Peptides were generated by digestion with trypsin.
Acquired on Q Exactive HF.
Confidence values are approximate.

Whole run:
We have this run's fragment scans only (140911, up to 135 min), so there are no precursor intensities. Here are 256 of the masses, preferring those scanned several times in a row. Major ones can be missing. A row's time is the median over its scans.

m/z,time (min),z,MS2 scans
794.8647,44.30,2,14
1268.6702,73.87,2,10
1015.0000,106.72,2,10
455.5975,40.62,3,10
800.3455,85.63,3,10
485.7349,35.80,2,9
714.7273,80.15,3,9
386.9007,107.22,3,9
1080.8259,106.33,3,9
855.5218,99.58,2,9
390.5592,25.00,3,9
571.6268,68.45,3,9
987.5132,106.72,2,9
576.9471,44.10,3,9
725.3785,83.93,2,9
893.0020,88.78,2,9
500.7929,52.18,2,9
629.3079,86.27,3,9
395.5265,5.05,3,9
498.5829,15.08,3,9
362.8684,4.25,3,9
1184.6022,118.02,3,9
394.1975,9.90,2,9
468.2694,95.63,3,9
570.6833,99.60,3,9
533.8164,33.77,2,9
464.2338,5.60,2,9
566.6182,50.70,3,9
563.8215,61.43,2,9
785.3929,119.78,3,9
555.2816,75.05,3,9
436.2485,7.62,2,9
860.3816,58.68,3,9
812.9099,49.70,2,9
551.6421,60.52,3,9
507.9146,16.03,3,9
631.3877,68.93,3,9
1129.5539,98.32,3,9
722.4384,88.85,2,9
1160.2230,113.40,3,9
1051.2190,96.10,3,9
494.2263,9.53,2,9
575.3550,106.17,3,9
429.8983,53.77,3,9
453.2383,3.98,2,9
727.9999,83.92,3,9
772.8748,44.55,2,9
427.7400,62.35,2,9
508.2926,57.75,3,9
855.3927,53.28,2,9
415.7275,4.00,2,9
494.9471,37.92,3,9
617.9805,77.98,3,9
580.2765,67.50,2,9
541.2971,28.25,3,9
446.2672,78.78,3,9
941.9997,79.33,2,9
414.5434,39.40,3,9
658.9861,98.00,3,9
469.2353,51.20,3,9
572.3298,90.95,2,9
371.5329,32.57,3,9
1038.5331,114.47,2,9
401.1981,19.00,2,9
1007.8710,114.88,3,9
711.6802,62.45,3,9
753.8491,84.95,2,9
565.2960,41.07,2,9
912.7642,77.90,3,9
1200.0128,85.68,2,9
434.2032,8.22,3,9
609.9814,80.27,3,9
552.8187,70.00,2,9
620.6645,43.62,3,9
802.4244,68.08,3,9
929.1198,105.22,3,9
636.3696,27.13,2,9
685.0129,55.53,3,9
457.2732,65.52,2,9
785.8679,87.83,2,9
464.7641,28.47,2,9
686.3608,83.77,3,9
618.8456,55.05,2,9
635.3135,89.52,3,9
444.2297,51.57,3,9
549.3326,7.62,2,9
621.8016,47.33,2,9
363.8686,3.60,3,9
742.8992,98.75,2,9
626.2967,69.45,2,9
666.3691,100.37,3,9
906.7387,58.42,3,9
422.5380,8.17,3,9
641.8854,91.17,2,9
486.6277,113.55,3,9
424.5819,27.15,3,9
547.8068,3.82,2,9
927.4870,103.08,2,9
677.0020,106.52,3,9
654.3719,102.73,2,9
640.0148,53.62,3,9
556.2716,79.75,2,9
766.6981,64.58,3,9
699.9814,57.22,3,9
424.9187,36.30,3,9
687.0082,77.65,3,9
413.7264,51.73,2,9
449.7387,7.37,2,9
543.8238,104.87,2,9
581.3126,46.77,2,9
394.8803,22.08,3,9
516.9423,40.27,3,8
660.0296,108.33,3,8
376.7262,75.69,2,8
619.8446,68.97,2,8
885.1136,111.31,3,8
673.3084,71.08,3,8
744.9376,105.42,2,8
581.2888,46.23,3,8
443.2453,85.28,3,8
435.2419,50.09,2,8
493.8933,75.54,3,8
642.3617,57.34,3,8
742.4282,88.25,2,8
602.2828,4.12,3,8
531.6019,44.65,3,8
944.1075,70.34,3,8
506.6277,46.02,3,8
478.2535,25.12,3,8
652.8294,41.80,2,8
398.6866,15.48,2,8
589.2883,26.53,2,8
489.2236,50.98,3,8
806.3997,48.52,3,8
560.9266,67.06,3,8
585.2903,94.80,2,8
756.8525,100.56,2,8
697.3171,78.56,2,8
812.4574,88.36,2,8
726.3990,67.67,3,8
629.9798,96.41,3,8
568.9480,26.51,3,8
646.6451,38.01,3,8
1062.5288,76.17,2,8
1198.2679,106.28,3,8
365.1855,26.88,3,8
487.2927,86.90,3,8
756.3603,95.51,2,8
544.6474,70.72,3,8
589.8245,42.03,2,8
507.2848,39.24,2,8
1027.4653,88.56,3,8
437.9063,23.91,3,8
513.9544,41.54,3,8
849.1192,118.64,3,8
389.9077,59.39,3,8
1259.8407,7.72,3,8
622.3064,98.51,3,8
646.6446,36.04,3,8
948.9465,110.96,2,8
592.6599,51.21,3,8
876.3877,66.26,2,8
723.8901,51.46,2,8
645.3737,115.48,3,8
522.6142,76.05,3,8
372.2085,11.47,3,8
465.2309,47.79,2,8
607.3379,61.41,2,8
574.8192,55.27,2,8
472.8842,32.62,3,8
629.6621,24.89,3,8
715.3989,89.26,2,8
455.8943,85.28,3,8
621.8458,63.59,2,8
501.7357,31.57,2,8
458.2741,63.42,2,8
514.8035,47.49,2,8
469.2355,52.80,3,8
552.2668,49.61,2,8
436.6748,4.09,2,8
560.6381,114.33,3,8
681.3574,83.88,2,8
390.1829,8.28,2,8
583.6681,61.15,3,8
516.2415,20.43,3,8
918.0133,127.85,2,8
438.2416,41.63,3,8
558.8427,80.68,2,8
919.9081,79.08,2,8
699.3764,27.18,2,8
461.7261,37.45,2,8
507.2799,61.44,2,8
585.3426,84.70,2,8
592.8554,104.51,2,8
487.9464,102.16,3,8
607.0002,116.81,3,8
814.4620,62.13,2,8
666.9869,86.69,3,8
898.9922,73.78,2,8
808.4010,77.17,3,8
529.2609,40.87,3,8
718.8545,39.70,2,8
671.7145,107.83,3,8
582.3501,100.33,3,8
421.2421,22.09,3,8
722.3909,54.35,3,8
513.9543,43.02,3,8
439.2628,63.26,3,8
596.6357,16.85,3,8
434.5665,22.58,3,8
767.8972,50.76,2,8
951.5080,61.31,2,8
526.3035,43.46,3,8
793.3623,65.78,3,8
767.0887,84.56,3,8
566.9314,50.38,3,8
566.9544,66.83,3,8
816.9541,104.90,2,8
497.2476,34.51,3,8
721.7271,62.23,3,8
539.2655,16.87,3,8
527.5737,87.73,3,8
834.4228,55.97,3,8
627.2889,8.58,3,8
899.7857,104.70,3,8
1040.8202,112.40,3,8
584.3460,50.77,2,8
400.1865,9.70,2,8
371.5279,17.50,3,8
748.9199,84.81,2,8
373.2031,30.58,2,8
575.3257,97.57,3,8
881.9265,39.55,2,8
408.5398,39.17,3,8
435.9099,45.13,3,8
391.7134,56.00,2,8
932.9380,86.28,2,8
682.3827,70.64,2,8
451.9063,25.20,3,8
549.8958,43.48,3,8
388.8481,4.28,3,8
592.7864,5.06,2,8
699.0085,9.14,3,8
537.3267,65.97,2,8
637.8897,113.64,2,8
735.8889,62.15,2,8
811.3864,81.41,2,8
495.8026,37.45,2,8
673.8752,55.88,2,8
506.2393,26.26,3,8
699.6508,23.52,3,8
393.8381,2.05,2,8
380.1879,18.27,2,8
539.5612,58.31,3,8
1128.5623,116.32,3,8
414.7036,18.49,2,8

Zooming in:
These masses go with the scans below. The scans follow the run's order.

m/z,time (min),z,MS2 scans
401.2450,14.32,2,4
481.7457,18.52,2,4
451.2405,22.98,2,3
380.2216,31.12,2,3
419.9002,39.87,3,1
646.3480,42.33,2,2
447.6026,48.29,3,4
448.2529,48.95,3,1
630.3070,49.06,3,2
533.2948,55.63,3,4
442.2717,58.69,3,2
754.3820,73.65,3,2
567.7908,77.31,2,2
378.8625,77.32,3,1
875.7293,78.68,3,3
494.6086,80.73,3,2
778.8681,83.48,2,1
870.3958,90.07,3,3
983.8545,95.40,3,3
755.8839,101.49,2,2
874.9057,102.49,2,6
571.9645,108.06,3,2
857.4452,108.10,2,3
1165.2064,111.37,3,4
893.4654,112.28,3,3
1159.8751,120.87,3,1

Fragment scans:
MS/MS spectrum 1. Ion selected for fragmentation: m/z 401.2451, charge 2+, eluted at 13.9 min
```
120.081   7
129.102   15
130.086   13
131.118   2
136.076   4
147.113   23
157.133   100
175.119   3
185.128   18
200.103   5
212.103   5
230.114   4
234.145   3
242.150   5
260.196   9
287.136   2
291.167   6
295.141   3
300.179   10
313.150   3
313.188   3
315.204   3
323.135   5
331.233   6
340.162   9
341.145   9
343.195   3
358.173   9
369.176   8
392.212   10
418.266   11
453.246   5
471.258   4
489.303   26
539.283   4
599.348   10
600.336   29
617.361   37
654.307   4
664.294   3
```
Peak identities: 147.113 = y1+ +K; 260.196 = y2+ +I; 331.233 = y3+ +A; 418.266 = y4+ +S; 489.303 = y5+ +A; 617.361 = y6+ +Q; 185.128 = b2+ +AL; 313.188 = b3+ +Q; 471.258 = b5+ +AS; 129.102 = y1-H2O+; 130.086 = y1-NH3+; 599.348 = y6-H2O+; 600.336 = y6-NH3+; 300.179 = y6-H2O++; 453.246 = b5-H2O+; 157.133 = a2+; 200.103 = int(QA); 212.103 = int(ASA-H2O); 230.114 = int(ASA); 242.150 = int(LQ); 287.136 = int(QAS); 343.195 = int(ASAI); 358.173 = int(QASA)
Matches:
* ALQASAIK [99%]

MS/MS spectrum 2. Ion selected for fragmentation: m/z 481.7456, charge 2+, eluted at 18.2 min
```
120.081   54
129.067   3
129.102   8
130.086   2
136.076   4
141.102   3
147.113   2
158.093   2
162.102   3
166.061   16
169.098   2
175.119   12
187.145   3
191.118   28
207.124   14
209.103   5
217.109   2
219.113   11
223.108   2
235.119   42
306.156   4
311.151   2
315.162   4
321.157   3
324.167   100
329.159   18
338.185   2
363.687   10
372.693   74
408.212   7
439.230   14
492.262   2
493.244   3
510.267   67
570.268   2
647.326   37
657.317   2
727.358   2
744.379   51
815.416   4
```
Peak identities: 175.119 = y1+ +R; 338.185 = y2+ +Y; 510.267 = y4+ +TA; 647.326 = y5+ +H; 324.167 = y5++; 744.379 = y6+ +P; 372.693 = y6++; 815.416 = y7+ +A; 408.212 = y7++; 219.113 = b2+ +FA; 158.093 = y1-NH3+; 321.157 = y2-NH3+; 492.262 = y4-H2O+; 493.244 = y4-NH3+; 315.162 = y5-H2O++; 727.358 = y6-NH3+; 363.687 = y6-H2O++; 191.118 = a2+; 141.102 = int(AP-CO); 169.098 = int(AP); 207.124 = int(PH-CO); 235.119 = int(PH); 306.156 = int(APH); 570.268 = int(PHTAY); 120.081 = immonium F; 136.076 = immonium Y
Matches:
* FAPHTAYR [98%]

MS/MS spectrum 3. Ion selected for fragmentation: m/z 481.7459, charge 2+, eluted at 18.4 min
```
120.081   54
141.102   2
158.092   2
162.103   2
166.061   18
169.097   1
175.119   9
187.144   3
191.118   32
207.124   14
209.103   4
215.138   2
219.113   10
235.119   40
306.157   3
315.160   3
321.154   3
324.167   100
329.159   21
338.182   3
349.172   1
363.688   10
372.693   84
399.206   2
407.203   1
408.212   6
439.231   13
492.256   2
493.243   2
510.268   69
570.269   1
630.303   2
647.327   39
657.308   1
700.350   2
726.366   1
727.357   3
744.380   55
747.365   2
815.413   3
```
The same precursor as scan 2 and at about the same time. Shared peaks include scan 2's y2+, y4+, y5+, y5++, y6+, y6++, y7+ and y7++.
Peak identities: 175.119 = y1+ +R; 338.182 = y2+ +Y; 510.268 = y4+ +TA; 647.327 = y5+ +H; 324.167 = y5++; 744.380 = y6+ +P; 372.693 = y6++; 815.413 = y7+ +A; 408.212 = y7++; 219.113 = b2+ +FA; 158.092 = y1-NH3+; 321.154 = y2-NH3+; 492.256 = y4-H2O+; 493.243 = y4-NH3+; 630.303 = y5-NH3+; 315.160 = y5-H2O++; 726.366 = y6-H2O+; 727.357 = y6-NH3+; 363.688 = y6-H2O++; 399.206 = y7-H2O++; 191.118 = a2+; 141.102 = int(AP-CO); 169.097 = int(AP); 207.124 = int(PH-CO); 235.119 = int(PH); 306.157 = int(APH); 407.203 = int(APHT); 570.269 = int(PHTAY); 120.081 = immonium F
Matches:
* FAPHTAYR [98%]

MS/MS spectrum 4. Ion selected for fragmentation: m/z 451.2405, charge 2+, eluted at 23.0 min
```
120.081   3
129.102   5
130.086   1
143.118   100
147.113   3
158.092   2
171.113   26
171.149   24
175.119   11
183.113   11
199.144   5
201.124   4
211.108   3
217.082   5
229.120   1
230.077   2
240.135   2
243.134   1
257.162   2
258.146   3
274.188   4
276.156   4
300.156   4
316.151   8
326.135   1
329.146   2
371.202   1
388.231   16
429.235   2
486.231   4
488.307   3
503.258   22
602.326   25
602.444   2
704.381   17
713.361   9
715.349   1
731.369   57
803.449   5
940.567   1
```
Peak identities: 175.119 = y1+ +R; 274.188 = y2+ +V; 388.231 = y3+ +N; 503.258 = y4+ +D; 602.326 = y5+ +V; 731.369 = y6+ +E; 171.113 = b2+ +GI; 300.156 = b3+ +E; 158.092 = y1-NH3+; 257.162 = y2-NH3+; 371.202 = y3-NH3+; 486.231 = y4-NH3+; 713.361 = y6-H2O+; 143.118 = a2+; 201.124 = int(EV-CO); 211.108 = int(EV-H2O); 229.120 = int(EV); 230.077 = int(DN); 243.134 = int(IE); 329.146 = int(VDN)
Matches:
* GIEVDNVR [98%]

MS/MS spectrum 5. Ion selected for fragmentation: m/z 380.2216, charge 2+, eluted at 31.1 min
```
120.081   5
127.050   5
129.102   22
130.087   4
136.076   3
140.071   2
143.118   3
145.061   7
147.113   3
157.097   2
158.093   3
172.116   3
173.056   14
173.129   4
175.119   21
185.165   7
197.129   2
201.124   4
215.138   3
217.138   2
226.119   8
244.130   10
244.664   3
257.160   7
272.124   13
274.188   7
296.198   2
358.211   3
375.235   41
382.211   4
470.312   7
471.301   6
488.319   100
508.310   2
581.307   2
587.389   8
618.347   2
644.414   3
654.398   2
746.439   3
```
Peak identities: 175.119 = y1+ +R; 274.188 = y2+ +V; 375.235 = y3+ +T; 488.319 = y4+ +L; 244.664 = y4++; 587.389 = y5+ +V; 644.414 = y6+ +G; 173.056 = b2+ +DG; 272.124 = b3+ +V; 158.093 = y1-NH3+; 257.160 = y2-NH3+; 358.211 = y3-NH3+; 470.312 = y4-H2O+; 145.061 = a2+; 244.130 = a3+; 129.102 = int(GV-CO); 157.097 = int(GV); 173.129 = int(TV-CO); 197.129 = int(LT-H2O); 201.124 = int(TV); 215.138 = int(LT)
Matches:
* DGVLTVR [95%]

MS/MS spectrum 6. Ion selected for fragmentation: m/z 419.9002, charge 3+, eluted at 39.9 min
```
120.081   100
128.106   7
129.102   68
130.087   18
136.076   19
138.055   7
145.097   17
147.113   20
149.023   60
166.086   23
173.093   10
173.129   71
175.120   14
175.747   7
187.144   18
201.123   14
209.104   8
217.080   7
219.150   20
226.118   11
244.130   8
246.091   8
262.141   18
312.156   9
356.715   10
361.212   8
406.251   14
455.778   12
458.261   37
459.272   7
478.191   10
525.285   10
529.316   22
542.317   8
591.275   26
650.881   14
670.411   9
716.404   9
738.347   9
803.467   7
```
Peak identities: 147.113 = y1+ +K; 262.141 = y2+ +D; 361.212 = y3+ +V; 458.261 = y4+ +P; 670.411 = y6+ +IV; 246.091 = b2+ +MN; 129.102 = y1-H2O+; 130.087 = y1-NH3+; 244.130 = y2-H2O+
Matches:
* MNVDKIVPVDK [98%]

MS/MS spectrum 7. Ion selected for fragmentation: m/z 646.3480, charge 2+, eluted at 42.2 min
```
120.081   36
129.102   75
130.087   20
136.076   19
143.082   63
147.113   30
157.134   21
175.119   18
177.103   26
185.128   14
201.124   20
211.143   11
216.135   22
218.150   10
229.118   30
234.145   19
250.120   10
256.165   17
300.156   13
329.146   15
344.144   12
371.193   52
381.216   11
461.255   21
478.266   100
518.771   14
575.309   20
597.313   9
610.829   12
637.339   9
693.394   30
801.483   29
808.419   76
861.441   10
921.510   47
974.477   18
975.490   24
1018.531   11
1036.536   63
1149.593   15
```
Peak identities: none made
Matches: no peptide assigned

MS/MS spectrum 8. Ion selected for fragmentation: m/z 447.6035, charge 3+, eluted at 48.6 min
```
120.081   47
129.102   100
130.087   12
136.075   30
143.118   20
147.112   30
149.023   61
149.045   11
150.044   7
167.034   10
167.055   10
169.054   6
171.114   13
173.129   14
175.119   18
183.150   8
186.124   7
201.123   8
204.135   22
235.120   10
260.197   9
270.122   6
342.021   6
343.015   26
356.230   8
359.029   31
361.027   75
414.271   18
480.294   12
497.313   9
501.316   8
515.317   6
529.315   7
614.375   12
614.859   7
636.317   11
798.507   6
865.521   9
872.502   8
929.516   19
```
Peak identities: 147.112 = y1+ +K; 204.135 = y2+ +G; 414.271 = y4+ +PI; 515.317 = y5+ +T; 872.502 = y8+ +PLM[Oxidation]; 929.516 = y9+ +G; 529.315 = y10++ +K; 171.114 = b2+ +IG; 129.102 = y1-H2O+; 130.087 = y1-NH3+; 186.124 = y2-H2O+; 497.313 = y5-H2O+; 865.521 = y9-CH4SO+; 143.118 = a2+; 356.230 = int(GLKG)
Matches:
* IGLKGPLM[Oxidation]TPIGK [99%]

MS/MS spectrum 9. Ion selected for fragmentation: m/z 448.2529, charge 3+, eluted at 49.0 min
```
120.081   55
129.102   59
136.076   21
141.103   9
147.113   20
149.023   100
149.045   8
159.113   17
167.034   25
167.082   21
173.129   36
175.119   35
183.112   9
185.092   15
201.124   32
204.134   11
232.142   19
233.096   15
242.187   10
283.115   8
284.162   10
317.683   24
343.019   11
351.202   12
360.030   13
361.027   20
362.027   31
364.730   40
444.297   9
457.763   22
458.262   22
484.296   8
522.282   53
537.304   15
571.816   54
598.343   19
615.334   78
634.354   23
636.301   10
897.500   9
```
Peak identities: 175.119 = y1+ +R; 444.297 = y3+ +LR; 364.730 = y6++ +ING; 457.763 = y8++ +AD; 522.282 = y9++ +E; 571.816 = y10++ +V; 615.334 = y11++ +S; 201.124 = b2+ +LS; 484.296 = y4-NH3+; 598.343 = y5-NH3+; 897.500 = y8-NH3+; 183.112 = b2-H2O+; 173.129 = a2+; 458.262 = y8++ isotope
Matches:
* LSVEADINGLRR [99%]

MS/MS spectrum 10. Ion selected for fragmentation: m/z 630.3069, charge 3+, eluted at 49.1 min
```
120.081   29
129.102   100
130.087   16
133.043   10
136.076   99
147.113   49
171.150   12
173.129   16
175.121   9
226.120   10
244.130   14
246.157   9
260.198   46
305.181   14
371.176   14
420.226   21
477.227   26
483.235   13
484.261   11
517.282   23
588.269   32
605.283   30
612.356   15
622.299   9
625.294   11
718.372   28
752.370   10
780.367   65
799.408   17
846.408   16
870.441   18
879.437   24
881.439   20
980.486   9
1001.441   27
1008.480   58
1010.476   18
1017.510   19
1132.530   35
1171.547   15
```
Peak identities: none made
Matches: no peptide assigned

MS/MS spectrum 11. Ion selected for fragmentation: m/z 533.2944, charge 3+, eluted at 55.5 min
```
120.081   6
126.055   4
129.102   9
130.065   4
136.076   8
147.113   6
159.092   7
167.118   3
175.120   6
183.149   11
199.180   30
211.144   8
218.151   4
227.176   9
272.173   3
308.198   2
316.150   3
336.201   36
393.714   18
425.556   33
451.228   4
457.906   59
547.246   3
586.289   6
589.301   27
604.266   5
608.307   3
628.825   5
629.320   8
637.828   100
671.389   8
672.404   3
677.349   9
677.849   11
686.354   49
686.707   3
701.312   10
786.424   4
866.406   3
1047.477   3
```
Peak identities: none made
Matches: no reliable match

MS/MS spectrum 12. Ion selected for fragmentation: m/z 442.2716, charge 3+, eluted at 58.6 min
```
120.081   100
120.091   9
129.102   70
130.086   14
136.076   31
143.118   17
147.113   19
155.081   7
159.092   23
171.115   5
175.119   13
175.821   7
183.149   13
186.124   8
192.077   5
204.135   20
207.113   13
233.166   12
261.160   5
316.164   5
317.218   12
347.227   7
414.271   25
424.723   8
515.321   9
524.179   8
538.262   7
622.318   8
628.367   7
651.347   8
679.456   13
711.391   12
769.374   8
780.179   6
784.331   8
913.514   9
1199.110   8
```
Compared with scan 8, the neutral mass is about 16.00 Da lighter. Recurring here: that scan's b2+, y1+, y2+, y4+ and y5+. Shifted by that mass: that scan's y9+ to 913.514.
Peak identities: 147.113 = y1+ +K; 204.135 = y2+ +G; 317.218 = y3+ +I; 414.271 = y4+ +P; 515.321 = y5+ +T; 913.514 = y9+; 171.115 = b2+ +IG; 679.456 = b7+; 129.102 = y1-H2O+; 130.086 = y1-NH3+; 186.124 = y2-H2O+; 143.118 = a2+
Matches:
* IGLKGPLMTPIGK [99%]

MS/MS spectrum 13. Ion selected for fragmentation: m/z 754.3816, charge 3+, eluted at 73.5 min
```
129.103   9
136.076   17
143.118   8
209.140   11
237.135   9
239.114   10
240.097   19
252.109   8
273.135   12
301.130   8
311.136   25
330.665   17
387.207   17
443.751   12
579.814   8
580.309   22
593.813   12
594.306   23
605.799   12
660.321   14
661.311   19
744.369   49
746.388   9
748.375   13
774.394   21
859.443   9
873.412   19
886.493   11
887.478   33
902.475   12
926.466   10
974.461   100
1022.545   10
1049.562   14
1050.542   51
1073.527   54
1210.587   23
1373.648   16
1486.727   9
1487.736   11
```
Peak identities: none made
Matches: no peptide assigned

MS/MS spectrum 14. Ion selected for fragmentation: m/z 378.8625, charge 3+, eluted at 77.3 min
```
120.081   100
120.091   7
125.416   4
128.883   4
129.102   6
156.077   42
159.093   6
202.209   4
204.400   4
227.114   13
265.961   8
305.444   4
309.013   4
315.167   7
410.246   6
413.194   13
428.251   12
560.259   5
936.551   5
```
Peak identities: 156.077 = y1+ +H; 227.114 = y2+ +A; 413.194 = y3+ +W; 560.259 = y4+ +F; 315.167 = b3+ +KGE; 428.251 = b4+ +L; 120.081 = immonium F; 159.093 = immonium W
Matches:
* KGELFFWAH [99%]

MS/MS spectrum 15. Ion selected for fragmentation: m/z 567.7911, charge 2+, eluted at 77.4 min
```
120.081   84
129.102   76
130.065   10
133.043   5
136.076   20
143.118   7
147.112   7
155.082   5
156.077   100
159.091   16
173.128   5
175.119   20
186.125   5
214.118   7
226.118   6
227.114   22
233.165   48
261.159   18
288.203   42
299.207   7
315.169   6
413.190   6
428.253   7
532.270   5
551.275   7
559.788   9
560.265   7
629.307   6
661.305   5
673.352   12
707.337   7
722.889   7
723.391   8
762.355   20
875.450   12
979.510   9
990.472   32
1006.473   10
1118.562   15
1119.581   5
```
The same neutral mass as scan 14, at another charge and at about the same time. Recurring here: scan 14's b3+, b4+, y1+, y2+, y3+ and y4+.
Peak identities: 156.077 = y1+ +H; 227.114 = y2+ +A; 413.190 = y3+ +W; 560.265 = y4+ +F; 707.337 = y5+ +F; 1006.473 = y8+ +GEL; 186.125 = b2+ +KG; 315.169 = b3+ +E; 428.253 = b4+ +L; 979.510 = b8+; 120.081 = immonium F; 159.091 = immonium W
Matches:
* KGELFFWAH [99%]

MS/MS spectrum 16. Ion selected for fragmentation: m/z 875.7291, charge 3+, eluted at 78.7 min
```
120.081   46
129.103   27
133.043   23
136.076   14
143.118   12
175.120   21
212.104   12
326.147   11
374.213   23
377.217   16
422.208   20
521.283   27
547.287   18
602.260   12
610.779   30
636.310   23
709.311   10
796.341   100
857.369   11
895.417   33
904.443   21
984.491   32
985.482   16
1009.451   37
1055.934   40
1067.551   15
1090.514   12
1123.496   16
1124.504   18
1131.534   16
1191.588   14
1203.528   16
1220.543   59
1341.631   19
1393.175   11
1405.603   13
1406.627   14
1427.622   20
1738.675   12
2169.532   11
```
Peak identities: 175.120 = y1+ +R; 374.213 = y3+ +AQ; 521.283 = y4+ +F; 636.310 = y5+ +D; 796.341 = y6+ +C[Carbamidomethyl]; 895.417 = y7+ +V; 1009.451 = y8+ +N; 1123.496 = y9+ +N; 1220.543 = y10+ +P; 610.779 = y10++; 984.491 = b8+; 1131.534 = b9+ +F; 1405.603 = b11+ +C[Carbamidomethyl]N; 1203.528 = y10-NH3+; 602.260 = y10-NH3++; 547.287 = b5-CH4SO+; 1067.551 = b9-CH4SO+; 1341.631 = b11-CH4SO+; 857.369 = b14-NH3++; 212.104 = int(NP); 326.147 = int(NPN); 120.081 = immonium F; 133.043 = immonium C(cam); 136.076 = immonium Y; 1124.504 = y9+ isotope
Matches:
* KFSTM[Oxidation]PYLFC[Carbamidomethyl]NPNNVC[Carbamidomethyl]DFAQR [99%]

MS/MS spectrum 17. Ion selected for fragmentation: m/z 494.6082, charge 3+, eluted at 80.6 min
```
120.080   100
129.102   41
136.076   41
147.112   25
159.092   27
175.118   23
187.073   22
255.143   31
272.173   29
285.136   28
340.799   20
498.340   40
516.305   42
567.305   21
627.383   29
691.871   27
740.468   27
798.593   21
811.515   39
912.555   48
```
Peak identities: 175.118 = y1+ +R; 272.173 = y2+ +P; 498.340 = y4+ +LL; 627.383 = y5+ +E; 740.468 = y6+ +L; 811.515 = y7+ +A; 912.555 = y8+ +T; 691.871 = y12++; 255.143 = y2-NH3+; 516.305 = y9-H2O++; 129.102 = a2+; 187.073 = int(GE); 285.136 = int(FH); 120.080 = immonium F
Matches:
* VGEFHTALELLPR [99%]

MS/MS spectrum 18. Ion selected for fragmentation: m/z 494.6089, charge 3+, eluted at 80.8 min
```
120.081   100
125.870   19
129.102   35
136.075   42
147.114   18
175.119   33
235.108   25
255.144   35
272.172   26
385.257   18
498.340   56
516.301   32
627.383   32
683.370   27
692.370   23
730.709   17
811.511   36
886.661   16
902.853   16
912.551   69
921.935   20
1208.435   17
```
The same precursor as scan 17 and at about the same time. Recurring here: that scan's y1+, y2+, y4+, y5+, y7+ and y8+.
Peak identities: 175.119 = y1+ +R; 272.172 = y2+ +P; 385.257 = y3+ +L; 498.340 = y4+ +L; 627.383 = y5+ +E; 811.511 = y7+ +AL; 912.551 = y8+ +T; 255.144 = y2-NH3+; 516.301 = y9-H2O++; 129.102 = a2+; 120.081 = immonium F
Matches:
* VGEFHTALELLPR [99%]

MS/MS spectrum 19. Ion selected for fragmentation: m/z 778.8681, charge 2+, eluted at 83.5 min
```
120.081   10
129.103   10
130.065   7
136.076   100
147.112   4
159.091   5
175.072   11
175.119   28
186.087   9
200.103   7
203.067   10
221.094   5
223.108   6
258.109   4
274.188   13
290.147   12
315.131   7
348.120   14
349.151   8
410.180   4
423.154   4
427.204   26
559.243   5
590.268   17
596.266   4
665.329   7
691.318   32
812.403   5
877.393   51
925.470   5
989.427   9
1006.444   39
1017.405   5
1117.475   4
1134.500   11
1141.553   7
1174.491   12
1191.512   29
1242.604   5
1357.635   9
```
Peak identities: 175.119 = y1+ +R; 274.188 = y2+ +V; 665.329 = y5+ +FED; 812.403 = y6+ +F; 925.470 = y7+ +L; 1141.553 = y9+ +SE; 1242.604 = y10+ +T; 1357.635 = y11+ +D; 200.103 = b2+ +AQ; 315.131 = b3+ +D; 120.081 = immonium F
Matches:
* AQDTSELFFEDVR [99%]

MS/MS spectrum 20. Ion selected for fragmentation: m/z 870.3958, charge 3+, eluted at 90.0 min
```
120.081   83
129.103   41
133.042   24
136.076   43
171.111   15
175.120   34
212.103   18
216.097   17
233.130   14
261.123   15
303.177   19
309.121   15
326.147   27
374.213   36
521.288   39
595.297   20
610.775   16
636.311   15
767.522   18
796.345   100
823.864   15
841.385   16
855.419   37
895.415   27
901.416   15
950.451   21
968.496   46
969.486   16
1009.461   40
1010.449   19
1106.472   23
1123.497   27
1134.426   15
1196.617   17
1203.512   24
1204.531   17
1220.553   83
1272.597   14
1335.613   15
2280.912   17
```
Relative to scan 16, this peptide measures about 16.00 Da lighter. Recurring here: that scan's y4+, y5+, y6+, y7+, y8+, y9+, y10+ and y10++. Shifted by that mass: scan 16's b8+ to 968.496.
Peak identities: 175.120 = y1+ +R; 303.177 = y2+ +Q; 374.213 = y3+ +A; 521.288 = y4+ +F; 636.311 = y5+ +D; 796.345 = y6+ +C[Carbamidomethyl]; 895.415 = y7+ +V; 1009.461 = y8+ +N; 1123.497 = y9+ +N; 1220.553 = y10+ +P; 610.775 = y10++; 595.297 = b5+; 855.419 = b7+ +PY; 968.496 = b8+ +L; 1106.472 = y9-NH3+; 1203.512 = y10-NH3+; 212.103 = int(NP); 233.130 = int(PY-CO); 261.123 = int(PY); 326.147 = int(NPN); 120.081 = immonium F; 133.042 = immonium C(cam); 136.076 = immonium Y
Matches:
* KFSTMPYLFC[Carbamidomethyl]NPNNVC[Carbamidomethyl]DFAQR [99%]

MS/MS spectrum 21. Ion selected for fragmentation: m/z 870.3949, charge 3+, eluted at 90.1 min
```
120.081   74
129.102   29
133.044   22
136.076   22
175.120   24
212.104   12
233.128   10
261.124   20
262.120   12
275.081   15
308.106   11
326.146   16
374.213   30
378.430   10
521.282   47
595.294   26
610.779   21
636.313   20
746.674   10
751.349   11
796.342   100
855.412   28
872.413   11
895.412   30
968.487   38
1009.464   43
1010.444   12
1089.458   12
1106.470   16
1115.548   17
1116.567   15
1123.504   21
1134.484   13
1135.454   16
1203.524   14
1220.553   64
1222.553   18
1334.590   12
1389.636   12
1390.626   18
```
The same precursor as scan 20 and at about the same time. Shared peaks include scan 20's y4+, y5+, y6+, y7+, y8+, y9+, y10+ and y10++.
Peak identities: 175.120 = y1+ +R; 374.213 = y3+ +AQ; 521.282 = y4+ +F; 636.313 = y5+ +D; 796.342 = y6+ +C[Carbamidomethyl]; 895.412 = y7+ +V; 1009.464 = y8+ +N; 1123.504 = y9+ +N; 1220.553 = y10+ +P; 610.779 = y10++; 1334.590 = y11+ +N; 595.294 = b5+; 855.412 = b7+ +PY; 968.487 = b8+ +L; 1115.548 = b9+ +F; 1389.636 = b11+ +C[Carbamidomethyl]N; 1106.470 = y9-NH3+; 1203.524 = y10-NH3+; 212.104 = int(NP); 233.128 = int(PY-CO); 261.124 = int(PY); 275.081 = int(C[Carbamidomethyl]N); 308.106 = int(FC[Carbamidomethyl]); 326.146 = int(NPN); 120.081 = immonium F; 133.044 = immonium C(cam); 136.076 = immonium Y
Matches:
* KFSTMPYLFC[Carbamidomethyl]NPNNVC[Carbamidomethyl]DFAQR [99%]

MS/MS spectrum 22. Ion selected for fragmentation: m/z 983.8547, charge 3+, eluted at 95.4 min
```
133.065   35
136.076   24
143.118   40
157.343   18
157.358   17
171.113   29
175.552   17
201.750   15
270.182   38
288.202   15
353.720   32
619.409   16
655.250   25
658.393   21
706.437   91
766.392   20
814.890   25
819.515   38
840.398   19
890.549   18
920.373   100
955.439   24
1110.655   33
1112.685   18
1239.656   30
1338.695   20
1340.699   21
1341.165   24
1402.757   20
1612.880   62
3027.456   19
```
Peak identities: 288.202 = y2+ +LR; 706.437 = y6+; 353.720 = y6++; 819.515 = y7+ +L; 890.549 = y8+ +A; 1110.655 = y10+ +GY; 1402.757 = y12+ +YE; 1612.880 = y14+ +PI; 1340.699 = y25++; 171.113 = b2+ +GI; 270.182 = b3+ +V; 143.118 = a2+; 136.076 = immonium Y
Matches:
* GIVLDSGDGVSHTVPIYEGYALPHAILR [90%]

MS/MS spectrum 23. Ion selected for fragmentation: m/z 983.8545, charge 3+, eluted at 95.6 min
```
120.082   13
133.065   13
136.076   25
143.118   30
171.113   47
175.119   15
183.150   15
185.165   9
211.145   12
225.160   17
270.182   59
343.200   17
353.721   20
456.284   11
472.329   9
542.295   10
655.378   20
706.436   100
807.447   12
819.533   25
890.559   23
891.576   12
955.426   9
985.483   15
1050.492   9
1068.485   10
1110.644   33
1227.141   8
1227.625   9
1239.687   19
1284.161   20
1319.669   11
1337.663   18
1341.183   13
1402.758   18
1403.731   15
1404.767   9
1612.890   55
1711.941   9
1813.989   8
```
The same precursor as scan 22 and at about the same time. The peaks in common include scan 22's b2+, b3+, y6+, y6++, y8+, y10+, y12+ and y14+.
Peak identities: 175.119 = y1+ +R; 472.329 = y4+ +AIL; 706.436 = y6+ +PH; 353.721 = y6++; 890.559 = y8+ +AL; 1110.644 = y10+ +GY; 1239.687 = y11+ +E; 1402.758 = y12+ +Y; 1612.890 = y14+ +PI; 1711.941 = y15+ +V; 1284.161 = y24++; 171.113 = b2+ +GI; 270.182 = b3+ +V; 1337.663 = b14+; 1319.669 = b14-H2O+; 143.118 = a2+; 183.150 = int(PI-CO); 211.145 = int(PI); 136.076 = immonium Y
Matches:
* GIVLDSGDGVSHTVPIYEGYALPHAILR [90%]

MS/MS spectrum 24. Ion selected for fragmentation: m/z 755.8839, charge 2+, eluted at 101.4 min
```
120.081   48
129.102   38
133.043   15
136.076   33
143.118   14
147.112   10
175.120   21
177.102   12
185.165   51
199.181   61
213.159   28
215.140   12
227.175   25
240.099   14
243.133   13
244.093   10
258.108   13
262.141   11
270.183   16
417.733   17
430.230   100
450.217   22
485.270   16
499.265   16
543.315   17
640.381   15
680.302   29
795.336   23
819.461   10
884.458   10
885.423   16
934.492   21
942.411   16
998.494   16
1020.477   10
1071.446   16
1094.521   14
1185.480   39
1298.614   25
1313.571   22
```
Peak identities: 147.112 = y1+ +K; 262.141 = y2+ +D; 430.230 = y4+ +PA; 543.315 = y5+ +L; 819.461 = y7+ +YL; 934.492 = y8+ +D; 1094.521 = y9+ +C[Carbamidomethyl]; 1298.614 = y11+ +GF; 213.159 = b2+ +VL; 270.183 = b3+ +G; 129.102 = y1-H2O+; 185.165 = a2+; 199.181 = int(LL-CO); 227.175 = int(LL); 120.081 = immonium F; 133.043 = immonium C(cam); 136.076 = immonium Y
Matches:
* VLGFC[Carbamidomethyl]DYLLPADK [99%]

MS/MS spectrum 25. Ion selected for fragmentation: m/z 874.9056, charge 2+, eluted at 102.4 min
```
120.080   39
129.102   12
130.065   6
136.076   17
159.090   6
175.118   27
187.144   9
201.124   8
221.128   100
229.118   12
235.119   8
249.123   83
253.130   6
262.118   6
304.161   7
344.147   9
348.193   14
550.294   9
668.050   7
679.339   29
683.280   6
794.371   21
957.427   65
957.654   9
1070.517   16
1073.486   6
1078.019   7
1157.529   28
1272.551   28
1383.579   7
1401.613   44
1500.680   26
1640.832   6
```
Peak identities: 175.118 = y1+ +R; 304.161 = y2+ +E; 550.294 = y4+ +FV; 679.339 = y5+ +E; 794.371 = y6+ +D; 957.427 = y7+ +Y; 1070.517 = y8+ +I; 1401.613 = y11+ +EDS; 1500.680 = y12+ +V; 249.123 = b2+ +TF; 348.193 = b3+ +V; 221.128 = a2+; 201.124 = int(SI); 229.118 = int(VE); 120.080 = immonium F; 136.076 = immonium Y
Matches:
* TFVEDSIYDEFVER [99%]

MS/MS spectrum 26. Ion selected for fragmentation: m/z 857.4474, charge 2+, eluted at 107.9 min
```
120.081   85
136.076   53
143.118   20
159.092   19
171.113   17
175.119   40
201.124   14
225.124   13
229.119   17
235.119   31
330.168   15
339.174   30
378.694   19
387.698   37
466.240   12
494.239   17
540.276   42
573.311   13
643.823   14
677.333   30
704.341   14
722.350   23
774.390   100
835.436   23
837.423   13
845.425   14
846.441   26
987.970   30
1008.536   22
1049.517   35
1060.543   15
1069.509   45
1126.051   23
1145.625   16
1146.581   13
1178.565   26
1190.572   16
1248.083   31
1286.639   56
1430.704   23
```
Peak identities: 175.119 = y1+ +R; 846.441 = y7+; 1060.543 = y9+ +DV; 1286.639 = y11+ +PE; 643.823 = y11++; 1430.704 = y13+ +GS; 171.113 = b2+ +GI; 143.118 = a2+; 159.092 = immonium W
Matches:
* GIIGSPEDVAVDWISR [90%]

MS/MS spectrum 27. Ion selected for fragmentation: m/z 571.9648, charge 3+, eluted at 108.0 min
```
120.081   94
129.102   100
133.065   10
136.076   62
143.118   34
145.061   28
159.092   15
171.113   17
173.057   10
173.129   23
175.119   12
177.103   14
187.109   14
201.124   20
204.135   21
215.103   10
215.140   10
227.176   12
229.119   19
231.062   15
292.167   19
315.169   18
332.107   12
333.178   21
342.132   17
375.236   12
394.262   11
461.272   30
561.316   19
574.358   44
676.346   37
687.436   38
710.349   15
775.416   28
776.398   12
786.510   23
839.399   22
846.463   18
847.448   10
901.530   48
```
Peak identities: 175.119 = y1+ +R; 375.236 = y3+ +IS; 561.316 = y4+ +W; 676.346 = y5+ +D; 775.416 = y6+ +V; 846.463 = y7+ +A; 171.113 = b2+ +GI; 143.118 = a2+; 159.092 = immonium W
Matches:
* GIIGSPEDVAVDWISR [90%]

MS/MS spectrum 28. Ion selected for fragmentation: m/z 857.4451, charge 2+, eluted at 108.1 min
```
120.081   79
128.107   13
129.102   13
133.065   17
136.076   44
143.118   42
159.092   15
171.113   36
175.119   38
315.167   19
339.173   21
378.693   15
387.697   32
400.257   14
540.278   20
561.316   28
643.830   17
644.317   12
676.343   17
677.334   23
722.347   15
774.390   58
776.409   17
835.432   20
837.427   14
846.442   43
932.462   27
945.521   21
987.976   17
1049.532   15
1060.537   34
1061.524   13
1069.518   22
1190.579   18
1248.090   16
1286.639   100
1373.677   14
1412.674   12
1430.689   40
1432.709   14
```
The same neutral mass as scan 27, at another charge and at about the same time. The peaks in common include that scan's b2+, y1+, y4+ and y5+.
Peak identities: 175.119 = y1+ +R; 561.316 = y4+ +WIS; 676.343 = y5+ +D; 846.442 = y7+ +AV; 945.521 = y8+ +V; 1060.537 = y9+ +D; 1286.639 = y11+ +PE; 643.830 = y11++; 1373.677 = y12+ +S; 1430.689 = y13+ +G; 171.113 = b2+ +GI; 1412.674 = y13-H2O+; 143.118 = a2+; 159.092 = immonium W
Matches:
* GIIGSPEDVAVDWISR [99%]

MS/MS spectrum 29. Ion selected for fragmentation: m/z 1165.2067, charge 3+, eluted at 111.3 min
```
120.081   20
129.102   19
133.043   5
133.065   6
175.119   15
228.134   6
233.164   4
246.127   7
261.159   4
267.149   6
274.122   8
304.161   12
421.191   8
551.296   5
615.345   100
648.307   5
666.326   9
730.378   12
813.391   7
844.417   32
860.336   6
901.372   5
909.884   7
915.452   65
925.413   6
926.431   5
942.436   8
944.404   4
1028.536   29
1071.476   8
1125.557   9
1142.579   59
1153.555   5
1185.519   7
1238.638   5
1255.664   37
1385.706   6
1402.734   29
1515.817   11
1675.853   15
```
Peak identities: 175.119 = y1+ +R; 304.161 = y2+ +E; 615.345 = y5+ +PTI; 730.378 = y6+ +D; 844.417 = y7+ +N; 915.452 = y8+ +A; 1028.536 = y9+ +L; 1142.579 = y10+ +N; 1255.664 = y11+ +L; 1402.734 = y12+ +F; 1515.817 = y13+ +L; 1675.853 = y14+ +C[Carbamidomethyl]; 551.296 = b4+; 666.326 = b5+ +D; 813.391 = b6+ +F; 942.436 = b7+ +E; 1071.476 = b8+ +E; 1185.519 = b9+ +N; 909.884 = b15++; 1125.557 = y10-NH3+; 1238.638 = y11-NH3+; 1385.706 = y12-NH3+; 648.307 = b5-H2O+; 925.413 = b7-NH3+; 901.372 = b15-NH3++; 267.149 = a2+; 228.134 = int(LN); 233.164 = int(LF-CO); 246.127 = int(C[Carbamidomethyl]L-CO); 261.159 = int(LF); 274.122 = int(C[Carbamidomethyl]L); 421.191 = int(C[Carbamidomethyl]LF); 120.081 = immonium F; 133.043 = immonium C(cam)
Matches:
* FFKQDFEENGSM[Oxidation]ENVC[Carbamidomethyl]LFLNLANDPTIER [99%]

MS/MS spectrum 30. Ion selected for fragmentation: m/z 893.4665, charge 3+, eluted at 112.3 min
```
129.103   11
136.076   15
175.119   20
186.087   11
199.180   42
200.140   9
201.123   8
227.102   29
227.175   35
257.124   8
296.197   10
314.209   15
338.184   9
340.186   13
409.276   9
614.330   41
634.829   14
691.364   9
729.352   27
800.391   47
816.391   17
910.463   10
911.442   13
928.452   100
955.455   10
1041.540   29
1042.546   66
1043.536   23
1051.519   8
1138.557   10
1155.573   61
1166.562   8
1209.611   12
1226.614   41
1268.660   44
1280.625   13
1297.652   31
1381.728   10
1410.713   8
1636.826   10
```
Peak identities: 175.119 = y1+ +R; 338.184 = y2+ +Y; 614.330 = y4+ +YL; 729.352 = y5+ +D; 800.391 = y6+ +A; 928.452 = y7+ +Q; 1041.540 = y8+ +I; 1155.573 = y9+ +N; 1226.614 = y10+ +A; 1297.652 = y11+ +A; 1410.713 = y12+ +I; 1636.826 = y14+ +PE; 227.175 = b2+ +LL; 314.209 = b3+ +S; 1042.546 = b9+; 1268.660 = b11+ +PE; 634.829 = b11++; 1381.728 = b12+ +I; 691.364 = b12++; 911.442 = y7-NH3+; 1138.557 = y9-NH3+; 1209.611 = y10-NH3+; 1280.625 = y11-NH3+; 296.197 = b3-H2O+; 409.276 = b4-H2O+; 199.180 = a2+; 186.087 = int(AN); 201.123 = int(LS); 227.102 = int(EP); 257.124 = int(AAN); 340.186 = int(PEI); 136.076 = immonium Y
Matches:
* LLSIGDKWEPEIAANIQADYLYR [99%]

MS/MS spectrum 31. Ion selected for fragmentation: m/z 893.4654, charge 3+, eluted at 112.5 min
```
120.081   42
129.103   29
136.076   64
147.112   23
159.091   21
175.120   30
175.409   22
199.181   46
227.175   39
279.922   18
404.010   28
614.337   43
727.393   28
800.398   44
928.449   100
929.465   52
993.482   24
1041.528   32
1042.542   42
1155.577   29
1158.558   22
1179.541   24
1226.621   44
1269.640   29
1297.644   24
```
The same precursor as scan 30 and at about the same time. The peaks in common include scan 30's y1+, y4+, y6+, y7+, y8+, y9+, y10+ and y11+.
Peak identities: 175.120 = y1+ +R; 614.337 = y4+ +YLY; 800.398 = y6+ +AD; 928.449 = y7+ +Q; 1041.528 = y8+ +I; 1155.577 = y9+ +N; 1226.621 = y10+ +A; 1297.644 = y11+ +A; 227.175 = b2+ +LL; 1042.542 = b9+; 199.181 = a2+; 136.076 = immonium Y; 159.091 = immonium W
Matches:
* LLSIGDKWEPEIAANIQADYLYR [90%]

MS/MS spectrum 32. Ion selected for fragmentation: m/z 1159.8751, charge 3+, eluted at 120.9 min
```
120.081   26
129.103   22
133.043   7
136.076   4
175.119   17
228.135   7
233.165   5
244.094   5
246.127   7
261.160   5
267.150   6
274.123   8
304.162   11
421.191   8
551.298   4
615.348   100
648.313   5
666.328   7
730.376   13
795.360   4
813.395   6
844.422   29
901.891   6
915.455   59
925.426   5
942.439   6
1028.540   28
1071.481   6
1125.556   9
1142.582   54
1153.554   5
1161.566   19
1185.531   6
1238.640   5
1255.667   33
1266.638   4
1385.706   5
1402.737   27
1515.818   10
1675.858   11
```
Relative to scan 29, the neutral mass is about 15.99 Da lighter. Recurring here: that scan's y7+, y8+, y9+, y10+, y11+, y12+, y13+ and y14+. Shifted by that mass, divided by the ion's charge: that scan's b15++ to 901.891.
Peak identities: 175.119 = y1+ +R; 304.162 = y2+ +E; 615.348 = y5+ +PTI; 730.376 = y6+ +D; 844.422 = y7+ +N; 915.455 = y8+ +A; 1028.540 = y9+ +L; 1142.582 = y10+ +N; 1255.667 = y11+ +L; 1402.737 = y12+ +F; 1515.818 = y13+ +L; 1675.858 = y14+ +C[Carbamidomethyl]; 551.298 = b4+; 666.328 = b5+ +D; 813.395 = b6+ +F; 942.439 = b7+ +E; 1071.481 = b8+ +E; 1185.531 = b9+ +N; 901.891 = b15++; 1125.556 = y10-NH3+; 1238.640 = y11-NH3+; 1385.706 = y12-NH3+; 648.313 = b5-H2O+; 267.150 = a2+; 228.135 = int(LN); 233.165 = int(LF-CO); 244.094 = int(QD); 246.127 = int(C[Carbamidomethyl]L-CO); 261.160 = int(LF); 274.123 = int(C[Carbamidomethyl]L); 421.191 = int(C[Carbamidomethyl]LF); 120.081 = immonium F; 133.043 = immonium C(cam)
Matches:
* FFKQDFEENGSMENVC[Carbamidomethyl]LFLNLANDPTIER [99%]

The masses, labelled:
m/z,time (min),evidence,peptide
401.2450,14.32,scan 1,ALQASAIK
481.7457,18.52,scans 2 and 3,FAPHTAYR
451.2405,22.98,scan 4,GIEVDNVR
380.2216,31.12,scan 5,DGVLTVR
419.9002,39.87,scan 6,MNVDKIVPVDK
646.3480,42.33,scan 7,no label
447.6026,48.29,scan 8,IGLKGPLM[Oxidation]TPIGK
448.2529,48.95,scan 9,LSVEADINGLRR
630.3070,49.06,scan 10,no label
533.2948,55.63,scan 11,no label
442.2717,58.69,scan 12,IGLKGPLMTPIGK
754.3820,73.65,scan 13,no label
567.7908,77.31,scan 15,KGELFFWAH
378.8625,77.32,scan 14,KGELFFWAH
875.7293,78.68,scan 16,KFSTM[Oxidation]PYLFC[Carbamidomethyl]NPNNVC[Carbamidomethyl]DFAQR
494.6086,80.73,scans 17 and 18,VGEFHTALELLPR
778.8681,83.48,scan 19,AQDTSELFFEDVR
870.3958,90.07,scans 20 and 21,KFSTMPYLFC[Carbamidomethyl]NPNNVC[Carbamidomethyl]DFAQR
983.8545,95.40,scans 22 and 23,GIVLDSGDGVSHTVPIYEGYALPHAILR
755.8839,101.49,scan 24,VLGFC[Carbamidomethyl]DYLLPADK
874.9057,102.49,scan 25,TFVEDSIYDEFVER
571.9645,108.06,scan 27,GIIGSPEDVAVDWISR
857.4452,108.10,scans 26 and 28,GIIGSPEDVAVDWISR
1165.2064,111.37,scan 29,FFKQDFEENGSM[Oxidation]ENVC[Carbamidomethyl]LFLNLANDPTIER
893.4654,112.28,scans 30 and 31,LLSIGDKWEPEIAANIQADYLYR
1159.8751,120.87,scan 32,FFKQDFEENGSMENVC[Carbamidomethyl]LFLNLANDPTIER